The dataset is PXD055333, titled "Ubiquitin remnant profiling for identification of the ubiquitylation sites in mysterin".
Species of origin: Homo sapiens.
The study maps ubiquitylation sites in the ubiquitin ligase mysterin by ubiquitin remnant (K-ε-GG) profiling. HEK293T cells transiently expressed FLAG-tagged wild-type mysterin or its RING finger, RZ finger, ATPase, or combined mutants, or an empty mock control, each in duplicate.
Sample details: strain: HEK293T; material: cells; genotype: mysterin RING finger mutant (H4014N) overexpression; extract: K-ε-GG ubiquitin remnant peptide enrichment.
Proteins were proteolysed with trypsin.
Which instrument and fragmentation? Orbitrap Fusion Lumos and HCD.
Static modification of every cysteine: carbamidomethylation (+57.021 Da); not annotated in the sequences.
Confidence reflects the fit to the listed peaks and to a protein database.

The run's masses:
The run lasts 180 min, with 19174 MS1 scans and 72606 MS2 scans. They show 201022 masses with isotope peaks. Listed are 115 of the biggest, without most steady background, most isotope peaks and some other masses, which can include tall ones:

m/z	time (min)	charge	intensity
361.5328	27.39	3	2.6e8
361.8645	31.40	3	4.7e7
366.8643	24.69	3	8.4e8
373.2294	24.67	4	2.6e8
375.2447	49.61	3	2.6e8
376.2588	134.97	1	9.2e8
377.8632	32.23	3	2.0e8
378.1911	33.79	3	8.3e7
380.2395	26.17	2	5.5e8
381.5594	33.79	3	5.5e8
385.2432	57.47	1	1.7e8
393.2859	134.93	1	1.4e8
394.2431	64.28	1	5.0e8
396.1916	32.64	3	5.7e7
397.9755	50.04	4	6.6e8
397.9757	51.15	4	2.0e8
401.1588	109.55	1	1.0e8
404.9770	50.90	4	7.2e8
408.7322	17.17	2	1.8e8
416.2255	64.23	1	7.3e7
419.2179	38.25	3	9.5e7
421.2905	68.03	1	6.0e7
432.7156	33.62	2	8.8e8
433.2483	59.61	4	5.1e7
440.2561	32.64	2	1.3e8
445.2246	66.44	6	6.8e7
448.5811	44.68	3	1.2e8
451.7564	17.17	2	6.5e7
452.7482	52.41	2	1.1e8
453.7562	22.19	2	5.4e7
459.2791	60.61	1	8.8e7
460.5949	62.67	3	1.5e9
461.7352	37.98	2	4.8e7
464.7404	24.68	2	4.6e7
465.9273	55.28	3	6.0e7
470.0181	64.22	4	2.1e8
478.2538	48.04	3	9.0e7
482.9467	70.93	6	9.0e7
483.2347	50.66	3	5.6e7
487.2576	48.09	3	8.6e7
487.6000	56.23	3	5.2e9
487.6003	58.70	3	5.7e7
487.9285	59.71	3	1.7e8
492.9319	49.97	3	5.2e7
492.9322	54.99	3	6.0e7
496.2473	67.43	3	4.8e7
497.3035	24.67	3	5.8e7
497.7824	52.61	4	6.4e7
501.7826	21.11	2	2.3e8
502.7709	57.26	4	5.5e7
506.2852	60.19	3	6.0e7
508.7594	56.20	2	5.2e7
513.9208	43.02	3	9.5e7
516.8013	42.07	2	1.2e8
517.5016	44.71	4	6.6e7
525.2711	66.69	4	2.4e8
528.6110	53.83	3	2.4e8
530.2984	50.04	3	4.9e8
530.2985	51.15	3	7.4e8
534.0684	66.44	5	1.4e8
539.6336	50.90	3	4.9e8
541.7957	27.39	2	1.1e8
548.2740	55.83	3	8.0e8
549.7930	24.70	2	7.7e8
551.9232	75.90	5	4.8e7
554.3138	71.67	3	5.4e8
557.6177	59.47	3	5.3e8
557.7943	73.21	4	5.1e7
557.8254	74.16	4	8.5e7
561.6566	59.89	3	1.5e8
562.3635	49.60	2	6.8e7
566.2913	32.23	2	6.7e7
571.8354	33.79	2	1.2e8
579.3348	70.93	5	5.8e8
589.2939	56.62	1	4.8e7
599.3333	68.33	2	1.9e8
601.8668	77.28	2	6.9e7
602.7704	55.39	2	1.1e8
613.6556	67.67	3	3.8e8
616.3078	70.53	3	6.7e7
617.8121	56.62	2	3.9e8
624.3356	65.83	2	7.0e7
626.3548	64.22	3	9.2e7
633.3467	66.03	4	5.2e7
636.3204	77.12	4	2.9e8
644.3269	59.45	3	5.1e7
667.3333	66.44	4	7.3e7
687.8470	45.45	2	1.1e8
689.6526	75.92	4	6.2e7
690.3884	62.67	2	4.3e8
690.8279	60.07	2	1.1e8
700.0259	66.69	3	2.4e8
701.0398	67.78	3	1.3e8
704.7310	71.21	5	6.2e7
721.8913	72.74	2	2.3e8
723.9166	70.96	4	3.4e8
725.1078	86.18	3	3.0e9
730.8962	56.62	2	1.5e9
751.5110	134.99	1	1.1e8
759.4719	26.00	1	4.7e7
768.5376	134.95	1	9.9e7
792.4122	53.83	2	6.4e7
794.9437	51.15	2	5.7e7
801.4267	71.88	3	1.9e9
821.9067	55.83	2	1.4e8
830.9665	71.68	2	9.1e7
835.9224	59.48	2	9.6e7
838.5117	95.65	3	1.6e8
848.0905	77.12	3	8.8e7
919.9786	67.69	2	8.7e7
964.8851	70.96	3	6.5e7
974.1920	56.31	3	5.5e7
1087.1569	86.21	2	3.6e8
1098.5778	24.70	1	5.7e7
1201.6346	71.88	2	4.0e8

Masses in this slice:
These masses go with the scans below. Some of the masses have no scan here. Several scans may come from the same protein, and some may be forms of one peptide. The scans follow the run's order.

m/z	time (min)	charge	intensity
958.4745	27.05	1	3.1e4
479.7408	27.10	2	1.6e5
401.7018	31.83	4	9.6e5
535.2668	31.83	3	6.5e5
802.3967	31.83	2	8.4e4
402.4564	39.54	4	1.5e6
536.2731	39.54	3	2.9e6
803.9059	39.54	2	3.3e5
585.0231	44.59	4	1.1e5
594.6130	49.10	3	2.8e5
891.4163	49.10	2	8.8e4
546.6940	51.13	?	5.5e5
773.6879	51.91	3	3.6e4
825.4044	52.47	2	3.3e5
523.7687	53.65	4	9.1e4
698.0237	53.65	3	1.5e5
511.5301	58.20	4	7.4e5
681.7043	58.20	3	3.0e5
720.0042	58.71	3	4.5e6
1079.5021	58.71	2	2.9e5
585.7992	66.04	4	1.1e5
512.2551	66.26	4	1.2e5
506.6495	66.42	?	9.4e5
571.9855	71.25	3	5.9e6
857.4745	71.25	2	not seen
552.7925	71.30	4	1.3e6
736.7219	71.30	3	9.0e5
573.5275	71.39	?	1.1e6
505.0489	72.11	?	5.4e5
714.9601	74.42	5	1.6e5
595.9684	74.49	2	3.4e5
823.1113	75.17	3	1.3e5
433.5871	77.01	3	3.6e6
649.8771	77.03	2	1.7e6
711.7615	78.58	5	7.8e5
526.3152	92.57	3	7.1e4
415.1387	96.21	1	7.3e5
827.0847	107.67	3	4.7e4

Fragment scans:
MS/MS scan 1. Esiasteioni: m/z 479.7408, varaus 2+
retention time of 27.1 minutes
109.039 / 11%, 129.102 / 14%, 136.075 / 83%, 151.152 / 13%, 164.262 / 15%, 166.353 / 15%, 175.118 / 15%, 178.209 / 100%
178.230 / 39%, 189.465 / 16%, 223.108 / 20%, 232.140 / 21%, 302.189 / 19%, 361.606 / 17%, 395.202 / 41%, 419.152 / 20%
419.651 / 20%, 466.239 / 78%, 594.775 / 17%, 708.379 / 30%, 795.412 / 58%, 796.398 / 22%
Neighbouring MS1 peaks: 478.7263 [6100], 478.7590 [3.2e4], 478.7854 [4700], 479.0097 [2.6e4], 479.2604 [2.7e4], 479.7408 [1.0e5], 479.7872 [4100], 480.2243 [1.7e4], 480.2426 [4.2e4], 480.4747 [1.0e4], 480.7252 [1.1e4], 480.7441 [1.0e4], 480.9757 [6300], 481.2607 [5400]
Proposed sequence: YSK(+114.04)AYGR
Estimated probability: 99%
Source protein: Small glutamine-rich tetratricopeptide repeat-containing protein alpha (SGTA, O43765) (or a close relative)
Peak labels: imm Y 136.075 | y1 175.118 | a2 223.108 | y2 232.140 | y3 395.202 | y4 466.239 | y5 708.379 | y6 795.412

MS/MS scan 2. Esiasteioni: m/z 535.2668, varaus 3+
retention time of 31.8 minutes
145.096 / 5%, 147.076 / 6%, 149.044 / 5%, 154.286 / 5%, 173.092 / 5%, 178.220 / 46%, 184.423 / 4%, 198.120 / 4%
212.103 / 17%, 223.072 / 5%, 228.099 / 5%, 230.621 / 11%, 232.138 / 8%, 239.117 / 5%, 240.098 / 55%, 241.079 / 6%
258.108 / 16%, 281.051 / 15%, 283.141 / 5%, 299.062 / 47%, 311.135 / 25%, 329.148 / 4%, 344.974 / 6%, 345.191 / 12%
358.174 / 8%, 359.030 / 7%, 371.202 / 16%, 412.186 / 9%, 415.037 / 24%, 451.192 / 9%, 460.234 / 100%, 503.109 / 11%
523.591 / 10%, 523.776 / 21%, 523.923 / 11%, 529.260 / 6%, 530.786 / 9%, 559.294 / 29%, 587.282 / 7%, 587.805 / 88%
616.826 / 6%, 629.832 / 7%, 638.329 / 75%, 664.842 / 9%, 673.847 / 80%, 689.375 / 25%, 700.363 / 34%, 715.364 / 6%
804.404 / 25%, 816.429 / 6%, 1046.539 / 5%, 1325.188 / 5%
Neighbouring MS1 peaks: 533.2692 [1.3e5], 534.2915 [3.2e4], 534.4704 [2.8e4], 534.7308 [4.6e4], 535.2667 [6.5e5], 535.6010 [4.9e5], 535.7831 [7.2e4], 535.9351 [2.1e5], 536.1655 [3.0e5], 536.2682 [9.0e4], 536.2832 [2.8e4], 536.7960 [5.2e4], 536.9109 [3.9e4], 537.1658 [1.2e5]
Proposed sequence: EQATGAK(+114.04)DTKPMGR
Estimated probability: 99%
Source protein: Induced myeloid leukemia cell differentiation protein Mcl-1 (MCL1, Q07820)
Peak labels: internal AT-CO 145.096 | internal AT 173.092 | y4++ 230.621 | y2 232.138 | b2-H2O 240.098 | b2-NH3 241.079 | b2 258.108 | b3-H2O 311.135 | b3 329.148 | y6++ 345.191 | internal K(+114.04)D 358.174 | internal GAK(+114.04) 371.202 | b4-H2O 412.186 | y4 460.234 | y8++ 523.776 | prec-H2O+++ 529.260 | y9++ 559.294 | y10++ 587.805 | y11++ 638.329 | y12-H2O++ 664.842 | y12++ 673.847 | y6 689.375 | y7 804.404 | y8 1046.539

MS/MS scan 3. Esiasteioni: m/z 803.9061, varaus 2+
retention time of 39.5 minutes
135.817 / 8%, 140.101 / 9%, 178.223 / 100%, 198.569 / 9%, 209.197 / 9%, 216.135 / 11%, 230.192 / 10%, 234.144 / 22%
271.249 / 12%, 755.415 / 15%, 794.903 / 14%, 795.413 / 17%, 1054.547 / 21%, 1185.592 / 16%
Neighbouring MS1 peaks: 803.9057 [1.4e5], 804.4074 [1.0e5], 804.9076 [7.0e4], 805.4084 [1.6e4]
Proposed sequence: GRPCK(+114.04)IVEMSTSK
Estimated probability: 90%
Source protein: Eukaryotic translation initiation factor 5A-1 (EIF5A, P63241) (or a close relative)
Peak labels: y2-H2O 216.135 | y2 234.144 | prec-H2O++ 794.903 | b8 1054.547 | b9 1185.592

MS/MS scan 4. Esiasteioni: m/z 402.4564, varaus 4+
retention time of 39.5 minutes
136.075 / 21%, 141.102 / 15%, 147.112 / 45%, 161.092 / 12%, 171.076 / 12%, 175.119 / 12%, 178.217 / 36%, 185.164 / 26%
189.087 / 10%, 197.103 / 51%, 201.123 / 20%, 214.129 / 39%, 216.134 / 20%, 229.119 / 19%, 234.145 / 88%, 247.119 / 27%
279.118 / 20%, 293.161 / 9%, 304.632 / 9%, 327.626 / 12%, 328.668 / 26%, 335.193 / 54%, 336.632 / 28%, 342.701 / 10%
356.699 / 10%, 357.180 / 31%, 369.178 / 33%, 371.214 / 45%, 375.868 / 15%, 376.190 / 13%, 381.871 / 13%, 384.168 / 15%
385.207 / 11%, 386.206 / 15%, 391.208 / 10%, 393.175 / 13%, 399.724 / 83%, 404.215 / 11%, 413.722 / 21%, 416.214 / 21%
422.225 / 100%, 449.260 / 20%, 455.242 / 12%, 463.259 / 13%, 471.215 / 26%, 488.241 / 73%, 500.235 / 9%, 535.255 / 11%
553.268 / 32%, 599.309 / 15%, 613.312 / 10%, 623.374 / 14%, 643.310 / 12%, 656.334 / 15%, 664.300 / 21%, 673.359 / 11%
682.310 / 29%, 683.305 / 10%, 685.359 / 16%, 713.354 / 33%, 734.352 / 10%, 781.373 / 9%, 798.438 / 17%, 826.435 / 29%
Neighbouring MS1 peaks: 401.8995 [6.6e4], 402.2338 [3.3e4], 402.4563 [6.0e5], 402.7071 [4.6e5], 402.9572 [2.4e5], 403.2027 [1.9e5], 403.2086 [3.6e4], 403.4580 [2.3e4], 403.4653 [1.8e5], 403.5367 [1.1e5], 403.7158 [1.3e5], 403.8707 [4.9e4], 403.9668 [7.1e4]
Proposed sequence: GRPCK(+114.04)IVEMSTSK
Estimated probability: 99%
Source protein: Eukaryotic translation initiation factor 5A-1 (EIF5A, P63241) (or a close relative)
Peak labels: y1 147.112 | internal ST-CO 161.092 | internal ST-H2O 171.076 | internal ST 189.087 | b2-NH3 197.103 | internal VE-CO 201.123 | b2 214.129 | y2-H2O 216.134 | internal VE 229.119 | y2 234.145 | y3 335.193 | b5++ 357.180 | y4-H2O 404.215 | b6++ 413.722 | y4 422.225 | b7++ 463.259 | b4 471.215 | y5-H2O 535.255 | y5 553.268 | internal PCK(+114.04)I 613.312 | internal RPCK(+114.04) 656.334 | y6-H2O 664.300 | y6 682.310 | a5 685.359 | b5 713.354 | y7 781.373 | a6 798.438 | b6 826.435

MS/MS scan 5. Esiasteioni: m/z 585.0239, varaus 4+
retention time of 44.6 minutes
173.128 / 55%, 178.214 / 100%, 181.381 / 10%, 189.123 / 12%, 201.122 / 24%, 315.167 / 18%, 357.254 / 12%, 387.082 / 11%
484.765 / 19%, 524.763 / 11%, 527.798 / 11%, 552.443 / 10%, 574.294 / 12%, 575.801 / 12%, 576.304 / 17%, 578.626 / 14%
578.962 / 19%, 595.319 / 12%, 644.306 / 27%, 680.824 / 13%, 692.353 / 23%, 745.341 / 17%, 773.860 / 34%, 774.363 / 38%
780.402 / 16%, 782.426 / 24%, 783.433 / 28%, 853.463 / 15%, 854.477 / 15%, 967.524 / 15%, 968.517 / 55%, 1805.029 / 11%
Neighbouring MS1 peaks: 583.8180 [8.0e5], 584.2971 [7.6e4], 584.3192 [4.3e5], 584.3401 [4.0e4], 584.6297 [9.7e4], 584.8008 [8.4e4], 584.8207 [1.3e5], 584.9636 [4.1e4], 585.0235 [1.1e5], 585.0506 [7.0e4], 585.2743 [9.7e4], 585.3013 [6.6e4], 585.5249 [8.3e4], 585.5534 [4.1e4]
Proposed sequence: K(+114.04)DTQGFGEESREPSTGDNIR
Estimated probability: 90%
Source protein: Small integral membrane protein 7 (SMIM7, Q9BQ49)
Peak labels: y5 574.294 | b5 644.306 | y12++ 680.824 | y13++ 745.341 | y14++ 773.860 | y14++ isotope 774.363

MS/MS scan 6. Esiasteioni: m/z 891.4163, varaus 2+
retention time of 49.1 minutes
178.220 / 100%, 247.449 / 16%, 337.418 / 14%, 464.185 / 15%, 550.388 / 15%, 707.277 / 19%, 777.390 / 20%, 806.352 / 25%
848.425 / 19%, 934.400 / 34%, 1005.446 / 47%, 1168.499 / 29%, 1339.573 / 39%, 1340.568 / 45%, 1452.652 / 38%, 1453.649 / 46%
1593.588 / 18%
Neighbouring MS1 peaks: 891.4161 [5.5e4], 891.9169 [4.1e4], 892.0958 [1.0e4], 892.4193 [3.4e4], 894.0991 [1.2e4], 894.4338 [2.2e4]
Proposed sequence: SK(+114.04)LGNYAGAVQDCER
Estimated probability: 99%
Source protein: Small glutamine-rich tetratricopeptide repeat-containing protein alpha (SGTA, O43765)
Peak labels: y3 464.185 | y5 707.277 | b6 777.390 | y6 806.352 | b7 848.425 | y8 934.400 | y9 1005.446 | y10 1168.499 | y12 1339.573 | y12 isotope 1340.568 | y13 1452.652 | y13 isotope 1453.649

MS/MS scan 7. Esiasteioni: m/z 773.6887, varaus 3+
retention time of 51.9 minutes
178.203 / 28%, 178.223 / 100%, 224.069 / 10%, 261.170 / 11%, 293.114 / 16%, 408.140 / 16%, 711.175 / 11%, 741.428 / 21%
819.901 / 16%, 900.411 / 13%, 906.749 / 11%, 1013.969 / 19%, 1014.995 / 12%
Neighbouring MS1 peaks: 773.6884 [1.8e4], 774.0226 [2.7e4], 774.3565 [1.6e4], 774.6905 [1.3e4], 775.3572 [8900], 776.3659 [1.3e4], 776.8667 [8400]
Proposed sequence: YEDICPSTHNM(+15.99)DVPNIK(+114.04)R
Estimated probability: 60%
Alternative assignments: none of these (prob. 40%)
Source protein: Eukaryotic translation initiation factor 5A-1 (EIF5A, P63241) (or a close relative), if the peptide is right
Peak labels: b2 293.114 | b3 408.140 | y5 741.428 | y13++ 819.901 | y16++ 1013.969

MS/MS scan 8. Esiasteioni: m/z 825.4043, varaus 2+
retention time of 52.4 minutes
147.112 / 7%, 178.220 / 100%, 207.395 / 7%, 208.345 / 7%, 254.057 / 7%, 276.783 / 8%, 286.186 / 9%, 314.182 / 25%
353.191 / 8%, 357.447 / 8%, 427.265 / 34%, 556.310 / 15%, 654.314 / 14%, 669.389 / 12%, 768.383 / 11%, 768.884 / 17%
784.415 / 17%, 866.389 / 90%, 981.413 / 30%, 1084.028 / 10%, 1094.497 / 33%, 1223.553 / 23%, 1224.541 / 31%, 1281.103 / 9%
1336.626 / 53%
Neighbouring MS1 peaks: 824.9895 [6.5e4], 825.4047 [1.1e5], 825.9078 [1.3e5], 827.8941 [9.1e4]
Proposed sequence: K(+114.04)ALELDPDNETYK
Estimated probability: 99%
Source protein: Small glutamine-rich tetratricopeptide repeat-containing protein alpha (SGTA, O43765)
Peak labels: y1 147.112 | a2 286.186 | b2 314.182 | b3 427.265 | b4 556.310 | y5 654.314 | b5 669.389 | b6 784.415 | y7 866.389 | y8 981.413 | y9 1094.497 | y10 1223.553 | y11 1336.626

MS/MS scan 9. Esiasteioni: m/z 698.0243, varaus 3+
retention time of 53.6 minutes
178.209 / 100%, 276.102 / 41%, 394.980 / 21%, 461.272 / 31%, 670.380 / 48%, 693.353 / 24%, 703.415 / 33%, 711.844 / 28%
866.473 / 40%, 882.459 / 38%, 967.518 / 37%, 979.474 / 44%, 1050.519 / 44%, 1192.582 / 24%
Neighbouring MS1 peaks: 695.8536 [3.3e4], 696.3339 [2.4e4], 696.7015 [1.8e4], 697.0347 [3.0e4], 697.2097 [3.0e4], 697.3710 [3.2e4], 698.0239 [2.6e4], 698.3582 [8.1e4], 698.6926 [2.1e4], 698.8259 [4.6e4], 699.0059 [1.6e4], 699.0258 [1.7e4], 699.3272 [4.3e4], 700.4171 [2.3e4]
Proposed sequence: KALELDPDNETYK(+114.04)SNLK
Estimated probability: 90%
Source protein: Small glutamine-rich tetratricopeptide repeat-containing protein alpha (SGTA, O43765)
Peak labels: y4 461.272 | b6 670.380 | y5 703.415 | y11++ 711.844 | y6 866.473 | b8 882.459 | y7 967.518 | b9-NH3 979.474 | y9-H2O 1192.582

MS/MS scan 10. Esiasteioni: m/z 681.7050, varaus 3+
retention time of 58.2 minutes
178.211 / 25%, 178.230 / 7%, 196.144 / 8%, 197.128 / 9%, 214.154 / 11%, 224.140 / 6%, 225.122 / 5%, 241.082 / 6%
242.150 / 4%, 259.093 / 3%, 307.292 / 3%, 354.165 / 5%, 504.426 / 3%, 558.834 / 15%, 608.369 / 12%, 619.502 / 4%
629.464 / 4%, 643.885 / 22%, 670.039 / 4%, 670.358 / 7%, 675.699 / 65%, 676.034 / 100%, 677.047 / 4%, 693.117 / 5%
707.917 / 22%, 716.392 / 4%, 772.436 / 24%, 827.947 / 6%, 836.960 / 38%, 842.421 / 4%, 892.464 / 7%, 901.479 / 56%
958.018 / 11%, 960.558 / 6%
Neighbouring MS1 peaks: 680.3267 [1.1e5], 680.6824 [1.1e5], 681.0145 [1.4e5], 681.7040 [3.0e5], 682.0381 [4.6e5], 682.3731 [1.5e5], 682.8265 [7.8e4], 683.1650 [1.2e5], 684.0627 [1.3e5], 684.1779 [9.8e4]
Proposed sequence: QLEEEQAVRPK(+114.04)YLLGR
Estimated probability: 99%
Source protein: G2/mitotic-specific cyclin-B1 (CCNB1, P14635)
Peak labels: a2 214.154 | b2-H2O 224.140 | b2-NH3 225.122 | internal EE-H2O 241.082 | b2 242.150 | internal EE 259.093 | b3-NH3 354.165 | y8++ 558.834 | y9++ 608.369 | y10++ 643.885 | prec-H2O+++ 675.699 | prec-H2O+++ isotope 676.034 | y11++ 707.917 | y12++ 772.436 | y13-H2O++ 827.947 | y13++ 836.960 | y14++ 901.479 | y15++ 958.018 | y7 960.558

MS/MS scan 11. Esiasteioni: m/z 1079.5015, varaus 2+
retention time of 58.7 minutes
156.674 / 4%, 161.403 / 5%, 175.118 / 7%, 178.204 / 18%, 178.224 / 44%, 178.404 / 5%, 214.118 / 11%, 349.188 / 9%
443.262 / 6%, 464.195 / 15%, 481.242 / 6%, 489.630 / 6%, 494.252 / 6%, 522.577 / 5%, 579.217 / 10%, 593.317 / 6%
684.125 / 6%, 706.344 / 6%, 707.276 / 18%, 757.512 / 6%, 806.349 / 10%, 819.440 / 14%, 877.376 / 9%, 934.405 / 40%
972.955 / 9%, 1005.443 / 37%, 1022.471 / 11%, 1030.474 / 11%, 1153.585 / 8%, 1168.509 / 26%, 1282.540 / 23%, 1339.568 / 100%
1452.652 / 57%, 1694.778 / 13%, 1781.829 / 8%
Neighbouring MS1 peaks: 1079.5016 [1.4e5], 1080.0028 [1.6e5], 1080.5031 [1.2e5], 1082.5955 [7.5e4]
Compared with scan 6, this peptide measures about 376.17 Da heavier. Shared peaks include scan 6's y3, y5, y6, y8, y9, y10, y12 and y13. Shifted by that mass: that scan's b6 to 1153.585 (b10 here).
Proposed sequence: AAAYSK(+114.04)LGNYAGAVQDCER
Estimated probability: 99%
Source protein: Small glutamine-rich tetratricopeptide repeat-containing protein alpha (SGTA, O43765)
Peak labels: y1 175.118 | b3 214.118 | internal SK(+114.04)L 443.262 | y3 464.195 | y4 579.217 | b6 706.344 | y5 707.276 | y6 806.349 | b7 819.440 | y7 877.376 | y8 934.405 | y16++ 972.955 | y9 1005.443 | b10 1153.585 | y10 1168.509 | y11 1282.540 | y12 1339.568 | y13 1452.652 | y14 1694.778 | y15 1781.829

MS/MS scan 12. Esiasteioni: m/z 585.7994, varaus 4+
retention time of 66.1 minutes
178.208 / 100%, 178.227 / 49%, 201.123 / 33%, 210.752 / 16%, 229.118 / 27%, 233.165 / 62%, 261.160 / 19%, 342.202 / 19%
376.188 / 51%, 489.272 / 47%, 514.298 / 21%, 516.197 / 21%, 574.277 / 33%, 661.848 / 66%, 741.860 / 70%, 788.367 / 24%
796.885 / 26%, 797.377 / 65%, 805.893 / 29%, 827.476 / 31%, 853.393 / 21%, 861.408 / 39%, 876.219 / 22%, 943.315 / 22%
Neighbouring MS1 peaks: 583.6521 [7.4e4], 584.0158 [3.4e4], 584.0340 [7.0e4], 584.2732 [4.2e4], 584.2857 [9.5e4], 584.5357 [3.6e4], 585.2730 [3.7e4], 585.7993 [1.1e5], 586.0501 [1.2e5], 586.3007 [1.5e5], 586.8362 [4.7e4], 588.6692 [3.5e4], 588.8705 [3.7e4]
Proposed sequence: FIDLLQQCTQEHAK(+114.04)EIPR
Estimated probability: 90%
Source protein: Spindle assembly abnormal protein 6 homolog (SASS6, Q6UVJ0)
Peak labels: internal ID-CO 201.123 | internal ID 229.118 | a2 233.165 | b2 261.160 | internal IDL 342.202 | b3 376.188 | b4 489.272 | y4 514.298 | y10++ 661.848 | y11++ 741.860 | y12-H2O++ 796.885 | y12-NH3++ 797.377 | y12++ 805.893 | y6 827.476 | y13-NH3++ 861.408

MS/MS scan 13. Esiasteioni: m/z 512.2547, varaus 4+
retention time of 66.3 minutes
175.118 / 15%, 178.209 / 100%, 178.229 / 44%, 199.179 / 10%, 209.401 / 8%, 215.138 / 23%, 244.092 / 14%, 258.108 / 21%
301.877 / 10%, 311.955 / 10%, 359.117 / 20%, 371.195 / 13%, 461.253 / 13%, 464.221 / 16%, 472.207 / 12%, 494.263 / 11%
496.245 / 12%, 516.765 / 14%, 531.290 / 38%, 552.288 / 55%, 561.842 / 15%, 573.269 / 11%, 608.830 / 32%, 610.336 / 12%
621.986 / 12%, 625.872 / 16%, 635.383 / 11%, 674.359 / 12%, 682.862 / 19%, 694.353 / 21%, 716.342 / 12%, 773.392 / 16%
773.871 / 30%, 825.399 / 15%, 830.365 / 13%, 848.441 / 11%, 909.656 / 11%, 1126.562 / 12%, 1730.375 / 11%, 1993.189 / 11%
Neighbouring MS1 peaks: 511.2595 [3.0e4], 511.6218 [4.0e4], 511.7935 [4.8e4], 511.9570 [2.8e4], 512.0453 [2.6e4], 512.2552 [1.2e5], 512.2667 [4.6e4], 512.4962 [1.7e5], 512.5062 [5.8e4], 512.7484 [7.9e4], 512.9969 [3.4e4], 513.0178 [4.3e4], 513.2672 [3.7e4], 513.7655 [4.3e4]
Proposed sequence: DQDLTQEIAMEHFVK(+114.04)K
Estimated probability: 60%
Alternative assignments: DQDLTQEIAMEHFVKK(+114.04) (prob. 30%)
Source protein: A-kinase anchor protein 8-like (AKAP8L, Q9ULX6)
Peak labels (best match): b2 244.092 | b3 359.117 | internal QEI 371.195 | b4 472.207 | y7++ 516.765 | y8++ 552.288 | y9++ 608.830 | y4 635.383 | b7 830.365

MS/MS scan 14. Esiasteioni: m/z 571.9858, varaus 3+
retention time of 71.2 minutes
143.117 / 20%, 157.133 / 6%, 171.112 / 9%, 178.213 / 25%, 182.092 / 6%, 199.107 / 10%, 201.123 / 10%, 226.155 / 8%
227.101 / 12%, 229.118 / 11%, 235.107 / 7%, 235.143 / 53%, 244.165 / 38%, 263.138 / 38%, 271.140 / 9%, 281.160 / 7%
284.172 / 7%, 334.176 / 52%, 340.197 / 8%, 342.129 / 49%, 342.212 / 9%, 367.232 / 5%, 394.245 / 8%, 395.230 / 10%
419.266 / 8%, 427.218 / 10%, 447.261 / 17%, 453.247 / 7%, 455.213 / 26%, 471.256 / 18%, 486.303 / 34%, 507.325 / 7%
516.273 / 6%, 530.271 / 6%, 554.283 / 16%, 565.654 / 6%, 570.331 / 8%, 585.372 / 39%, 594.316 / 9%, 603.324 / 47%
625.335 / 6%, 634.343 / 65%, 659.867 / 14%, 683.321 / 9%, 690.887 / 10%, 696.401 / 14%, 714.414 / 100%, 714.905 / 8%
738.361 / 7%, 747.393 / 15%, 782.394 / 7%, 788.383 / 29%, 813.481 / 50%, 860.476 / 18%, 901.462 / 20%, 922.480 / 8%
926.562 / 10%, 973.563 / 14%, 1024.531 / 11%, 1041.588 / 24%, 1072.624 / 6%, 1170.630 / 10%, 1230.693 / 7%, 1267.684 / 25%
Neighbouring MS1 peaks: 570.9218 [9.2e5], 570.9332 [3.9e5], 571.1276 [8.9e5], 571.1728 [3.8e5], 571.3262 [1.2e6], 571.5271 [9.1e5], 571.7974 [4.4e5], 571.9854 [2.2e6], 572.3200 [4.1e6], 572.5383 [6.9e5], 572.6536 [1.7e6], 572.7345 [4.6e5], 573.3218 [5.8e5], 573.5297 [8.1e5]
Proposed sequence: VYALPEDLVEVK(+114.04)PK
Estimated probability: 99%
Source protein: Plastin-3 (PLS3, P13797)
Peak labels: internal PE-CO 199.107 | internal DL-CO 201.123 | y2-H2O 226.155 | internal PE 227.101 | internal DL 229.118 | internal YA 235.107 | a2 235.143 | y2 244.165 | b2 263.138 | b3 334.176 | internal K(+114.04)P 340.197 | internal PED 342.129 | internal VK(+114.04) 342.212 | a4 419.266 | b4 447.261 | internal EVK(+114.04)-H2O 453.247 | internal LPED 455.213 | internal EVK(+114.04) 471.256 | y3 486.303 | internal PEDLV 554.283 | y4 585.372 | y10-H2O++ 625.335 | y10++ 634.343 | internal PEDLVE 683.321 | y11++ 690.887 | y5-H2O 696.401 | y5 714.414 | b7 788.383 | y6 813.481 | b8 901.462 | y7 926.562 | y8 1041.588 | y9 1170.630 | y10 1267.684

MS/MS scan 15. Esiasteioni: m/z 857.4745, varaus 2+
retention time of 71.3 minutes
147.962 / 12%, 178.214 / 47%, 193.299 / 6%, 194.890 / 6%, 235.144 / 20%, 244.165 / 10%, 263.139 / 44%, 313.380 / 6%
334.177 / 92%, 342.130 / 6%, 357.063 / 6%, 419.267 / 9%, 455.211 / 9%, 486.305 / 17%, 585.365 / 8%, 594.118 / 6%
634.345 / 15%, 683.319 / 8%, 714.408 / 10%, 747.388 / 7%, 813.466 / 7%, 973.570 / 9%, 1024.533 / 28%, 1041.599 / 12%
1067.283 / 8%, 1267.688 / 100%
The same neutral mass as scan 14, in a different charge state and at about the same time. Shared peaks include that scan's b3, y2, y3, y4, y5, y8, y10 and y10++.
Proposed sequence: VYALPEDLVEVK(+114.04)PK
Estimated probability: 98%
Source protein: Plastin-3 (PLS3, P13797)
Peak labels: a2 235.144 | y2 244.165 | b2 263.139 | b3 334.177 | internal PED 342.130 | internal LPED 455.211 | y3 486.305 | y4 585.365 | y10++ 634.345 | internal PEDLVE 683.319 | y5 714.408 | y8 1041.599 | y10 1267.688

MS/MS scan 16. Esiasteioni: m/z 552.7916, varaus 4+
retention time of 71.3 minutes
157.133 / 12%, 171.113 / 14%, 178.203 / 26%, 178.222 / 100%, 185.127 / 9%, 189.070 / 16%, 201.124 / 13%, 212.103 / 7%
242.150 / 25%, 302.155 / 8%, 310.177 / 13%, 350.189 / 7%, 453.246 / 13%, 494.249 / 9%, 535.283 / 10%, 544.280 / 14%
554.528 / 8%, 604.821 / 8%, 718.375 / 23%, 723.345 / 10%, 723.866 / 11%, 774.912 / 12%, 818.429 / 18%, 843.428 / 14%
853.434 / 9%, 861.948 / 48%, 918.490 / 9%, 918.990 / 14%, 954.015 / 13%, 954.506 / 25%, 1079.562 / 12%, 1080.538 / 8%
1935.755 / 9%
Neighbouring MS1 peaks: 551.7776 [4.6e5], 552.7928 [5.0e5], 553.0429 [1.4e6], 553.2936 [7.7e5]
Proposed sequence: MGLALSSLNK(+114.04)HVEAVAYYK
Estimated probability: 99%
Source protein: Small glutamine-rich tetratricopeptide repeat-containing protein alpha (SGTA, O43765)
Peak labels: b2 189.070 | internal GLA 242.150 | b3 302.155 | y2 310.177 | internal NK(+114.04)H 494.249 | y4 544.280 | y11++ 718.375 | y12++ 774.912 | y13++ 818.429 | y7 843.428 | y14-NH3++ 853.434 | y14++ 861.948 | y15++ 918.490 | y15++ isotope 918.990 | y16++ 954.015 | y9 1079.562

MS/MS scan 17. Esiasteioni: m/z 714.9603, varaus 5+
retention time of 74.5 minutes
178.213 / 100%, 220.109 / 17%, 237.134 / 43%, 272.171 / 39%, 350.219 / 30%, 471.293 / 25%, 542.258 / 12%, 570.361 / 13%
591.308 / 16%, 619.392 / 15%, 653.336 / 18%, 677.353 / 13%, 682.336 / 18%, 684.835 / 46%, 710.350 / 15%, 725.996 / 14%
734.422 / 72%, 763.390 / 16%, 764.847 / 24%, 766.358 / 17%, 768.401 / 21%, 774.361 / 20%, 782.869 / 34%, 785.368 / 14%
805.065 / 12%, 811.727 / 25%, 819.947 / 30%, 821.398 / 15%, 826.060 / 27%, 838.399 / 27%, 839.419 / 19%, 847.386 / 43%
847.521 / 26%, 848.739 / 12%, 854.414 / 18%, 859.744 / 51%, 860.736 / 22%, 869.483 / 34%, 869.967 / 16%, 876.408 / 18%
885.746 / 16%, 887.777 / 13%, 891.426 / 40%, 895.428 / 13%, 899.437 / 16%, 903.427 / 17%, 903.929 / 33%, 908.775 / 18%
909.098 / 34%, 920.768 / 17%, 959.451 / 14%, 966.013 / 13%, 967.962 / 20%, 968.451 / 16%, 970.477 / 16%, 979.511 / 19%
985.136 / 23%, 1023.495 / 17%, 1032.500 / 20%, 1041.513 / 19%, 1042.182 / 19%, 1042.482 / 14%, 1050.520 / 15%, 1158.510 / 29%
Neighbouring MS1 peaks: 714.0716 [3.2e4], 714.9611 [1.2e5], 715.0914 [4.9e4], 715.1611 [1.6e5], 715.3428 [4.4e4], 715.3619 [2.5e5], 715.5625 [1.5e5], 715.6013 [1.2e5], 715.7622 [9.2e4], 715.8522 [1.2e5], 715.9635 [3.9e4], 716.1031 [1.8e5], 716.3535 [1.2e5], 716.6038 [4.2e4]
Proposed sequence: VHLVGIDIFTGK(+114.04)KYEDICPSTHNM(+15.99)DVPNIK
Estimated probability: 45%
Alternative assignments: VHLVGIDIFTGKK(+114.04)YEDICPSTHNM(+15.99)DVPNIK (prob. 45%)
Source protein: Eukaryotic translation initiation factor 5A-1 (EIF5A, P63241) (or a close relative)
Peak labels (best match): b2 237.134 | b3 350.219 | y4 471.293 | y5 570.361 | b6 619.392 | y12++ 684.835 | b7 734.422 | y13++ 764.847 | y14++ 821.398 | y20+++ 826.060 | y21+++ 859.744 | y22+++ 908.775 | y26+++ 1041.513

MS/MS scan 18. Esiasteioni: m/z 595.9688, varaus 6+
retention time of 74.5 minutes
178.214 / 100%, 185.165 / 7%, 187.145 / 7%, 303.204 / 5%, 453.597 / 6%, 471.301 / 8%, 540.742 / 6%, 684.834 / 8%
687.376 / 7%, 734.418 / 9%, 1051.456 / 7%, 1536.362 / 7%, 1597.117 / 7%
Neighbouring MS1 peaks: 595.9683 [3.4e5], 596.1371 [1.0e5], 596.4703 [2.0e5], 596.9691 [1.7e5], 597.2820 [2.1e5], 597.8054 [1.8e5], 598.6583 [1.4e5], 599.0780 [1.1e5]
Proposed sequence: VHLVGIDIFTGKK(+114.04)YEDICPSTHNM(+15.99)DVPNIK
Estimated probability: 30%
Alternative assignments: VHLVGIDIFTGK(+114.04)KYEDICPSTHNM(+15.99)DVPNIK (prob. 30%); none of these (prob. 40%)
Source protein: Eukaryotic translation initiation factor 5A-1 (EIF5A, P63241) (or a close relative), if the peptide is right
Peak labels (best match): y4 471.301 | y12++ 684.834 | b7 734.418

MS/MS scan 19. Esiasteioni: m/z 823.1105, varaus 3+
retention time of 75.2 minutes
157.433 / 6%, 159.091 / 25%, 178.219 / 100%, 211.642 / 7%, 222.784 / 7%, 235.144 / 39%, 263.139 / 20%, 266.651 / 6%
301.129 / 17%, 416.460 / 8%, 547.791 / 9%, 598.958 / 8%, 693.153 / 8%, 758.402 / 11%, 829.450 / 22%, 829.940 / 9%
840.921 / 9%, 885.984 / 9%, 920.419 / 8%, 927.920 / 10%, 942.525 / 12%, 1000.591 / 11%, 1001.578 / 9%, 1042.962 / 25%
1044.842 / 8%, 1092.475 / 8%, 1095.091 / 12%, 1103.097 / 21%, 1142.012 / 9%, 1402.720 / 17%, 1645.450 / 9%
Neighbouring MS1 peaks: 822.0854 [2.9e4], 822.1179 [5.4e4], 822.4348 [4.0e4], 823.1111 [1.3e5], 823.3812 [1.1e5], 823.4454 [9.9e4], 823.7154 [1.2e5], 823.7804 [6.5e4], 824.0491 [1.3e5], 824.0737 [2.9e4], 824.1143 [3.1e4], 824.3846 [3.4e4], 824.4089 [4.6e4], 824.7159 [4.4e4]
Proposed sequence: YVASYLLAALGGNSSPSAKDIK(+114.04)K
Estimated probability: 45%
Alternative assignments: YVASYLLAALGGNSSPSAK(+114.04)DIKK (prob. 40%); none of these (prob. 15%)
Source protein: Large ribosomal subunit protein P2 (RPLP2, P05387)
Peak labels (best match): a2 235.144 | b2 263.139 | y14++ 758.402 | y16++ 829.450 | y17++ 885.984 | y18++ 942.525 | y8 1000.591 | y21++ 1103.097 | y13 1402.720

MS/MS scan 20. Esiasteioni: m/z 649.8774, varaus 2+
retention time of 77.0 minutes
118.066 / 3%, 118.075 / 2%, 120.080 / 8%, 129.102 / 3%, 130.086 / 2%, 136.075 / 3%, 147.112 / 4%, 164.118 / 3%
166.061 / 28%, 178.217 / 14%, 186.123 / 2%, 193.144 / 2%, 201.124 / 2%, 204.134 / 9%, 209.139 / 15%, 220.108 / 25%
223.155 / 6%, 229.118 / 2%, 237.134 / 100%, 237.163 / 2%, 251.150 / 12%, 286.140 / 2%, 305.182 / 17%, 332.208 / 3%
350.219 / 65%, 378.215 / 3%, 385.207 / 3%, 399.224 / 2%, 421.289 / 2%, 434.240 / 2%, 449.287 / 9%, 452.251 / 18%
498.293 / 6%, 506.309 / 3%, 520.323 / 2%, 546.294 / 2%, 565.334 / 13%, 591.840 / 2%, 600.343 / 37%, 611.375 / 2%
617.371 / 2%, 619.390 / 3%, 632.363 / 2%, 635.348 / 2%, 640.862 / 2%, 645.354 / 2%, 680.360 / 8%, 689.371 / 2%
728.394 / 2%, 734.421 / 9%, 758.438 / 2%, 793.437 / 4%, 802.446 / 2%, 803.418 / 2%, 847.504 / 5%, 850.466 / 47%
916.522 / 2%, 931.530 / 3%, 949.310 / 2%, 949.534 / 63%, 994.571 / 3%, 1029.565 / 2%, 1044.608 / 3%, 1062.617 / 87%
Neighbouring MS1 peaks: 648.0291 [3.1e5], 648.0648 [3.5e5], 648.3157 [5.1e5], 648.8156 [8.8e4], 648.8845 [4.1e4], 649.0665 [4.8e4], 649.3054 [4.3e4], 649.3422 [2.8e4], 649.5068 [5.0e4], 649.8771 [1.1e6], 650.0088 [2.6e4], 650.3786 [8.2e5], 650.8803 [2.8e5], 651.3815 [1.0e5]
Proposed sequence: VHLVGIDIFTGK
Estimated probability: 99%
Source protein: Eukaryotic translation initiation factor 5A-1 (EIF5A, P63241) (or a close relative)
Peak labels: imm F 120.080 | y1-H2O 129.102 | y1-NH3 130.086 | y1 147.112 | y2-H2O 186.123 | internal ID-CO 201.124 | y2 204.134 | a2 209.139 | internal HL-CO 223.155 | internal ID 229.118 | b2 237.134 | internal HL 251.150 | internal GID 286.140 | y3 305.182 | b3-H2O 332.208 | b3 350.219 | internal VGID 385.207 | internal GIDI 399.224 | a4 421.289 | y4-H2O 434.240 | b4 449.287 | y4 452.251 | b5 506.309 | y5 565.334 | y11++ 600.343 | b6 619.390 | y6 680.360 | b7 734.421 | y7 793.437 | b8 847.504 | y8 850.466 | y9-H2O 931.530 | y9 949.534 | b9 994.571 | y10-H2O 1044.608 | y10 1062.617

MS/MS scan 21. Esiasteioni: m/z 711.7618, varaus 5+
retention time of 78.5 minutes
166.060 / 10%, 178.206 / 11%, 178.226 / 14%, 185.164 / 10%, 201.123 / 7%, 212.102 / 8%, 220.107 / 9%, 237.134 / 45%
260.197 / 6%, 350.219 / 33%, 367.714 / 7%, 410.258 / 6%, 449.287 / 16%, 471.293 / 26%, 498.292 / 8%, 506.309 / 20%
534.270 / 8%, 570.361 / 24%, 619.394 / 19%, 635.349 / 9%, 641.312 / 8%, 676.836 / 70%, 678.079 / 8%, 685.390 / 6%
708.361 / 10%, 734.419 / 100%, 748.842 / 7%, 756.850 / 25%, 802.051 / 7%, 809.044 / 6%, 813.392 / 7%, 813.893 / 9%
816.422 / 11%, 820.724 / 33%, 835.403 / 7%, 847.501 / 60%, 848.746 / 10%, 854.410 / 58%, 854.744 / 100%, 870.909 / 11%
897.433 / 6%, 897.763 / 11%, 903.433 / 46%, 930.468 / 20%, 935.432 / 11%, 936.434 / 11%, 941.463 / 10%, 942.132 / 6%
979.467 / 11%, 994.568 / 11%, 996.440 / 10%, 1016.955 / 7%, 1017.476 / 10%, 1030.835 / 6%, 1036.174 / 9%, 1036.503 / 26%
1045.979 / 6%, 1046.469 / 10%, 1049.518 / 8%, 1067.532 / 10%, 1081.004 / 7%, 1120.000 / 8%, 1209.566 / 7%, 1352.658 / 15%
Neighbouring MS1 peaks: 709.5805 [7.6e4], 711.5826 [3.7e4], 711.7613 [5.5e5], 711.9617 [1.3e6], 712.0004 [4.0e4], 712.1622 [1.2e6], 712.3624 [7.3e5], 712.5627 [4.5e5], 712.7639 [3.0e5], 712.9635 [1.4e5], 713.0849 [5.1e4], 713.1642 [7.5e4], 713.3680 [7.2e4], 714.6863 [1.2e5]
Relative to scan 20, the neutral mass is about 2256.03 Da heavier. Recurring here: scan 20's b2, b3, b4, b5, b6, b7, b8 and b9.
Proposed sequence: VHLVGIDIFTGK(+114.04)KYEDICPSTHNMDVPNIK
Estimated probability: 80%
Alternative assignments: VHLVGIDIFTGKK(+114.04)YEDICPSTHNMDVPNIK (prob. 20%)
Source protein: Eukaryotic translation initiation factor 5A-1 (EIF5A, P63241) (or a close relative)
Peak labels (best match): internal PN 212.102 | b2 237.134 | y2 260.197 | b3 350.219 | b7++ 367.714 | b4 449.287 | y4 471.293 | b5 506.309 | y9++ 534.270 | y5 570.361 | b6 619.394 | y12++ 676.836 | y6 685.390 | prec-NH3^5 708.361 | b7 734.419 | y13++ 756.850 | y14++ 813.392 | y14++ isotope 813.893 | y7 816.422 | y20+++ 820.724 | b8 847.501 | y21+++ 854.410 | y21+++ isotope 854.744 | y15++ 870.909 | y22+++ 903.433 | y8 930.468 | y16++ 935.432 | y24+++ 979.467 | b9 994.568 | y17++ 1016.955 | y26+++ 1036.174 | y26+++ isotope 1036.503 | y9-H2O 1049.518 | y9 1067.532 | y18++ 1081.004 | y12 1352.658

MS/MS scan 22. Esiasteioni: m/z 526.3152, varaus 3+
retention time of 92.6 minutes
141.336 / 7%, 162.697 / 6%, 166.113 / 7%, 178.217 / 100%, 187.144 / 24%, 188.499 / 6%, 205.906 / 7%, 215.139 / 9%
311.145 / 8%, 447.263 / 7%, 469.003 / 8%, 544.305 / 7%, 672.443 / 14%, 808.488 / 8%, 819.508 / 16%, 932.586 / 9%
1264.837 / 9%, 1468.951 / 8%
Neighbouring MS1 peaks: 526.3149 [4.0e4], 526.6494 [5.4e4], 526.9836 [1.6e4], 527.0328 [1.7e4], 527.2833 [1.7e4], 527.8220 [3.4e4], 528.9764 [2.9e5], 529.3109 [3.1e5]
Proposed sequence: TLTTDILFGLLK(+114.04)K
Estimated probability: 80%
Alternative assignments: TLTTDILFGLLKK(+114.04) (prob. 10%)
Source protein: Probable ATP-dependent RNA helicase DHX40 (DHX40, Q8IX18)
Peak labels (best match): a2 187.144 | b2 215.139 | y5 672.443 | y6 819.508 | y7 932.586

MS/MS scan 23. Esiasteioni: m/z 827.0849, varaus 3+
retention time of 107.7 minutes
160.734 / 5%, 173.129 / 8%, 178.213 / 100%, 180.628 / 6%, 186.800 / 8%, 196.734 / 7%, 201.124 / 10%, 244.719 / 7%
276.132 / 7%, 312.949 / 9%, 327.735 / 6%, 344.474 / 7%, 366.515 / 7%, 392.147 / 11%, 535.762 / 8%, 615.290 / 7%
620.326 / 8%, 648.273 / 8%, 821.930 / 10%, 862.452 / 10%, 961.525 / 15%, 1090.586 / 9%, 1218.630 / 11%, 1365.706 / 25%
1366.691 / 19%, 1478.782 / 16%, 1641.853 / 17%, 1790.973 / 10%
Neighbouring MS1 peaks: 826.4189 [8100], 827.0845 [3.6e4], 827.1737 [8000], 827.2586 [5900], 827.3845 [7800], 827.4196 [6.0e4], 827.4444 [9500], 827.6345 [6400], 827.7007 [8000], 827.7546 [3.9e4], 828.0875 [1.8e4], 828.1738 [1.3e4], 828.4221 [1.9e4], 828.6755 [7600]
Proposed sequence: ISFDEFVYIFQEVK(+114.04)SSDIAK
Estimated probability: 90%
Source protein: Plastin-3 (PLS3, P13797)
Peak labels: a2 173.129 | b2 201.124 | internal FDE 392.147 | y6 620.326 | y7 862.452 | y8 961.525 | y9 1090.586 | y10 1218.630 | y11 1365.706 | y12 1478.782 | y13 1641.853

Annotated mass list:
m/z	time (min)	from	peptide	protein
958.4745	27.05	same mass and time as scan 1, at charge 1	YSK(+114.04)AYGR	SGTA (or a close relative)
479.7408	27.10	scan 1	YSK(+114.04)AYGR	SGTA (or a close relative)
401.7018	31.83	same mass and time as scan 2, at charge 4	EQATGAK(+114.04)DTKPMGR	MCL1
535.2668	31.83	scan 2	EQATGAK(+114.04)DTKPMGR	MCL1
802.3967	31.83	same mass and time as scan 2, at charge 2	EQATGAK(+114.04)DTKPMGR	MCL1
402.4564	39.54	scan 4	GRPCK(+114.04)IVEMSTSK	EIF5A (or a close relative)
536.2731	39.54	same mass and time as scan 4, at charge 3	GRPCK(+114.04)IVEMSTSK	EIF5A (or a close relative)
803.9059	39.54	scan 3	GRPCK(+114.04)IVEMSTSK	EIF5A (or a close relative)
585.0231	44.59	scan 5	K(+114.04)DTQGFGEESREPSTGDNIR	SMIM7
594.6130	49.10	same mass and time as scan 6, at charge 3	SK(+114.04)LGNYAGAVQDCER	SGTA
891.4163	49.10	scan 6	SK(+114.04)LGNYAGAVQDCER	SGTA
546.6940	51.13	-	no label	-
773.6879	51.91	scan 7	YEDICPSTHNM(+15.99)DVPNIK(+114.04)R (uncertain)	EIF5A (or a close relative), if the peptide is right
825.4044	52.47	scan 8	K(+114.04)ALELDPDNETYK	SGTA
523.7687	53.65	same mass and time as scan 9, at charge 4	KALELDPDNETYK(+114.04)SNLK	SGTA
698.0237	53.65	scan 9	KALELDPDNETYK(+114.04)SNLK	SGTA
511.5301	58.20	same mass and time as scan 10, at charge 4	QLEEEQAVRPK(+114.04)YLLGR	CCNB1
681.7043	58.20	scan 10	QLEEEQAVRPK(+114.04)YLLGR	CCNB1
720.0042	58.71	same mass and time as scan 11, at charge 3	AAAYSK(+114.04)LGNYAGAVQDCER	SGTA
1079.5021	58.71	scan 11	AAAYSK(+114.04)LGNYAGAVQDCER	SGTA
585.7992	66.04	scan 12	FIDLLQQCTQEHAK(+114.04)EIPR	SASS6
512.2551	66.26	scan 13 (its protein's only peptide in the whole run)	DQDLTQEIAMEHFVK(+114.04)K (site uncertain)	AKAP8L (rests on one peptide)
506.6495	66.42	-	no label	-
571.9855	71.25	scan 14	VYALPEDLVEVK(+114.04)PK	PLS3
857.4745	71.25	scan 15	VYALPEDLVEVK(+114.04)PK	PLS3
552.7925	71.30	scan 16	MGLALSSLNK(+114.04)HVEAVAYYK	SGTA
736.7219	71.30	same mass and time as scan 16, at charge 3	MGLALSSLNK(+114.04)HVEAVAYYK	SGTA
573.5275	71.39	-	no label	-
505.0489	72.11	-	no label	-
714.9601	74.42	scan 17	VHLVGIDIFTGK(+114.04)KYEDICPSTHNM(+15.99)DVPNIK (site uncertain)	EIF5A (or a close relative)
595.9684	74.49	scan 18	VHLVGIDIFTGKK(+114.04)YEDICPSTHNM(+15.99)DVPNIK (only a guess)	EIF5A (or a close relative), if the peptide is right
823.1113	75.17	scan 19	YVASYLLAALGGNSSPSAKDIK(+114.04)K (site uncertain)	RPLP2
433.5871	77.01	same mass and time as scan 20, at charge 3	VHLVGIDIFTGK	EIF5A (or a close relative)
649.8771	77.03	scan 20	VHLVGIDIFTGK	EIF5A (or a close relative)
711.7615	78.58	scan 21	VHLVGIDIFTGK(+114.04)KYEDICPSTHNMDVPNIK (site uncertain)	EIF5A (or a close relative)
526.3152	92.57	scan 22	TLTTDILFGLLK(+114.04)K (site uncertain)	DHX40
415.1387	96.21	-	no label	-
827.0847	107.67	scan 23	ISFDEFVYIFQEVK(+114.04)SSDIAK	PLS3

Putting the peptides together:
- Scans 1, 6, 8, 9, 11 and 16: 6 peptides of Small glutamine-rich tetratricopeptide repeat-containing protein alpha (SGTA, O43765). These scans cover residues 132-150 and 158-200 of its 313 residues. 1 of the peptides could also come from a close relative.
- Scans 3, 4, 17, 20 and 21: 3 peptides of Eukaryotic translation initiation factor 5A-1 (EIF5A, P63241). These scans cover residues 35-47 and 56-85 of its 154 residues. Each could also come from a close relative. Scans 7 and 18 may belong here too.
- Scans 14, 15 and 23: 2 peptides of Plastin-3 (PLS3, P13797). These scans cover residues 72-91 and 600-613 of its 630 residues.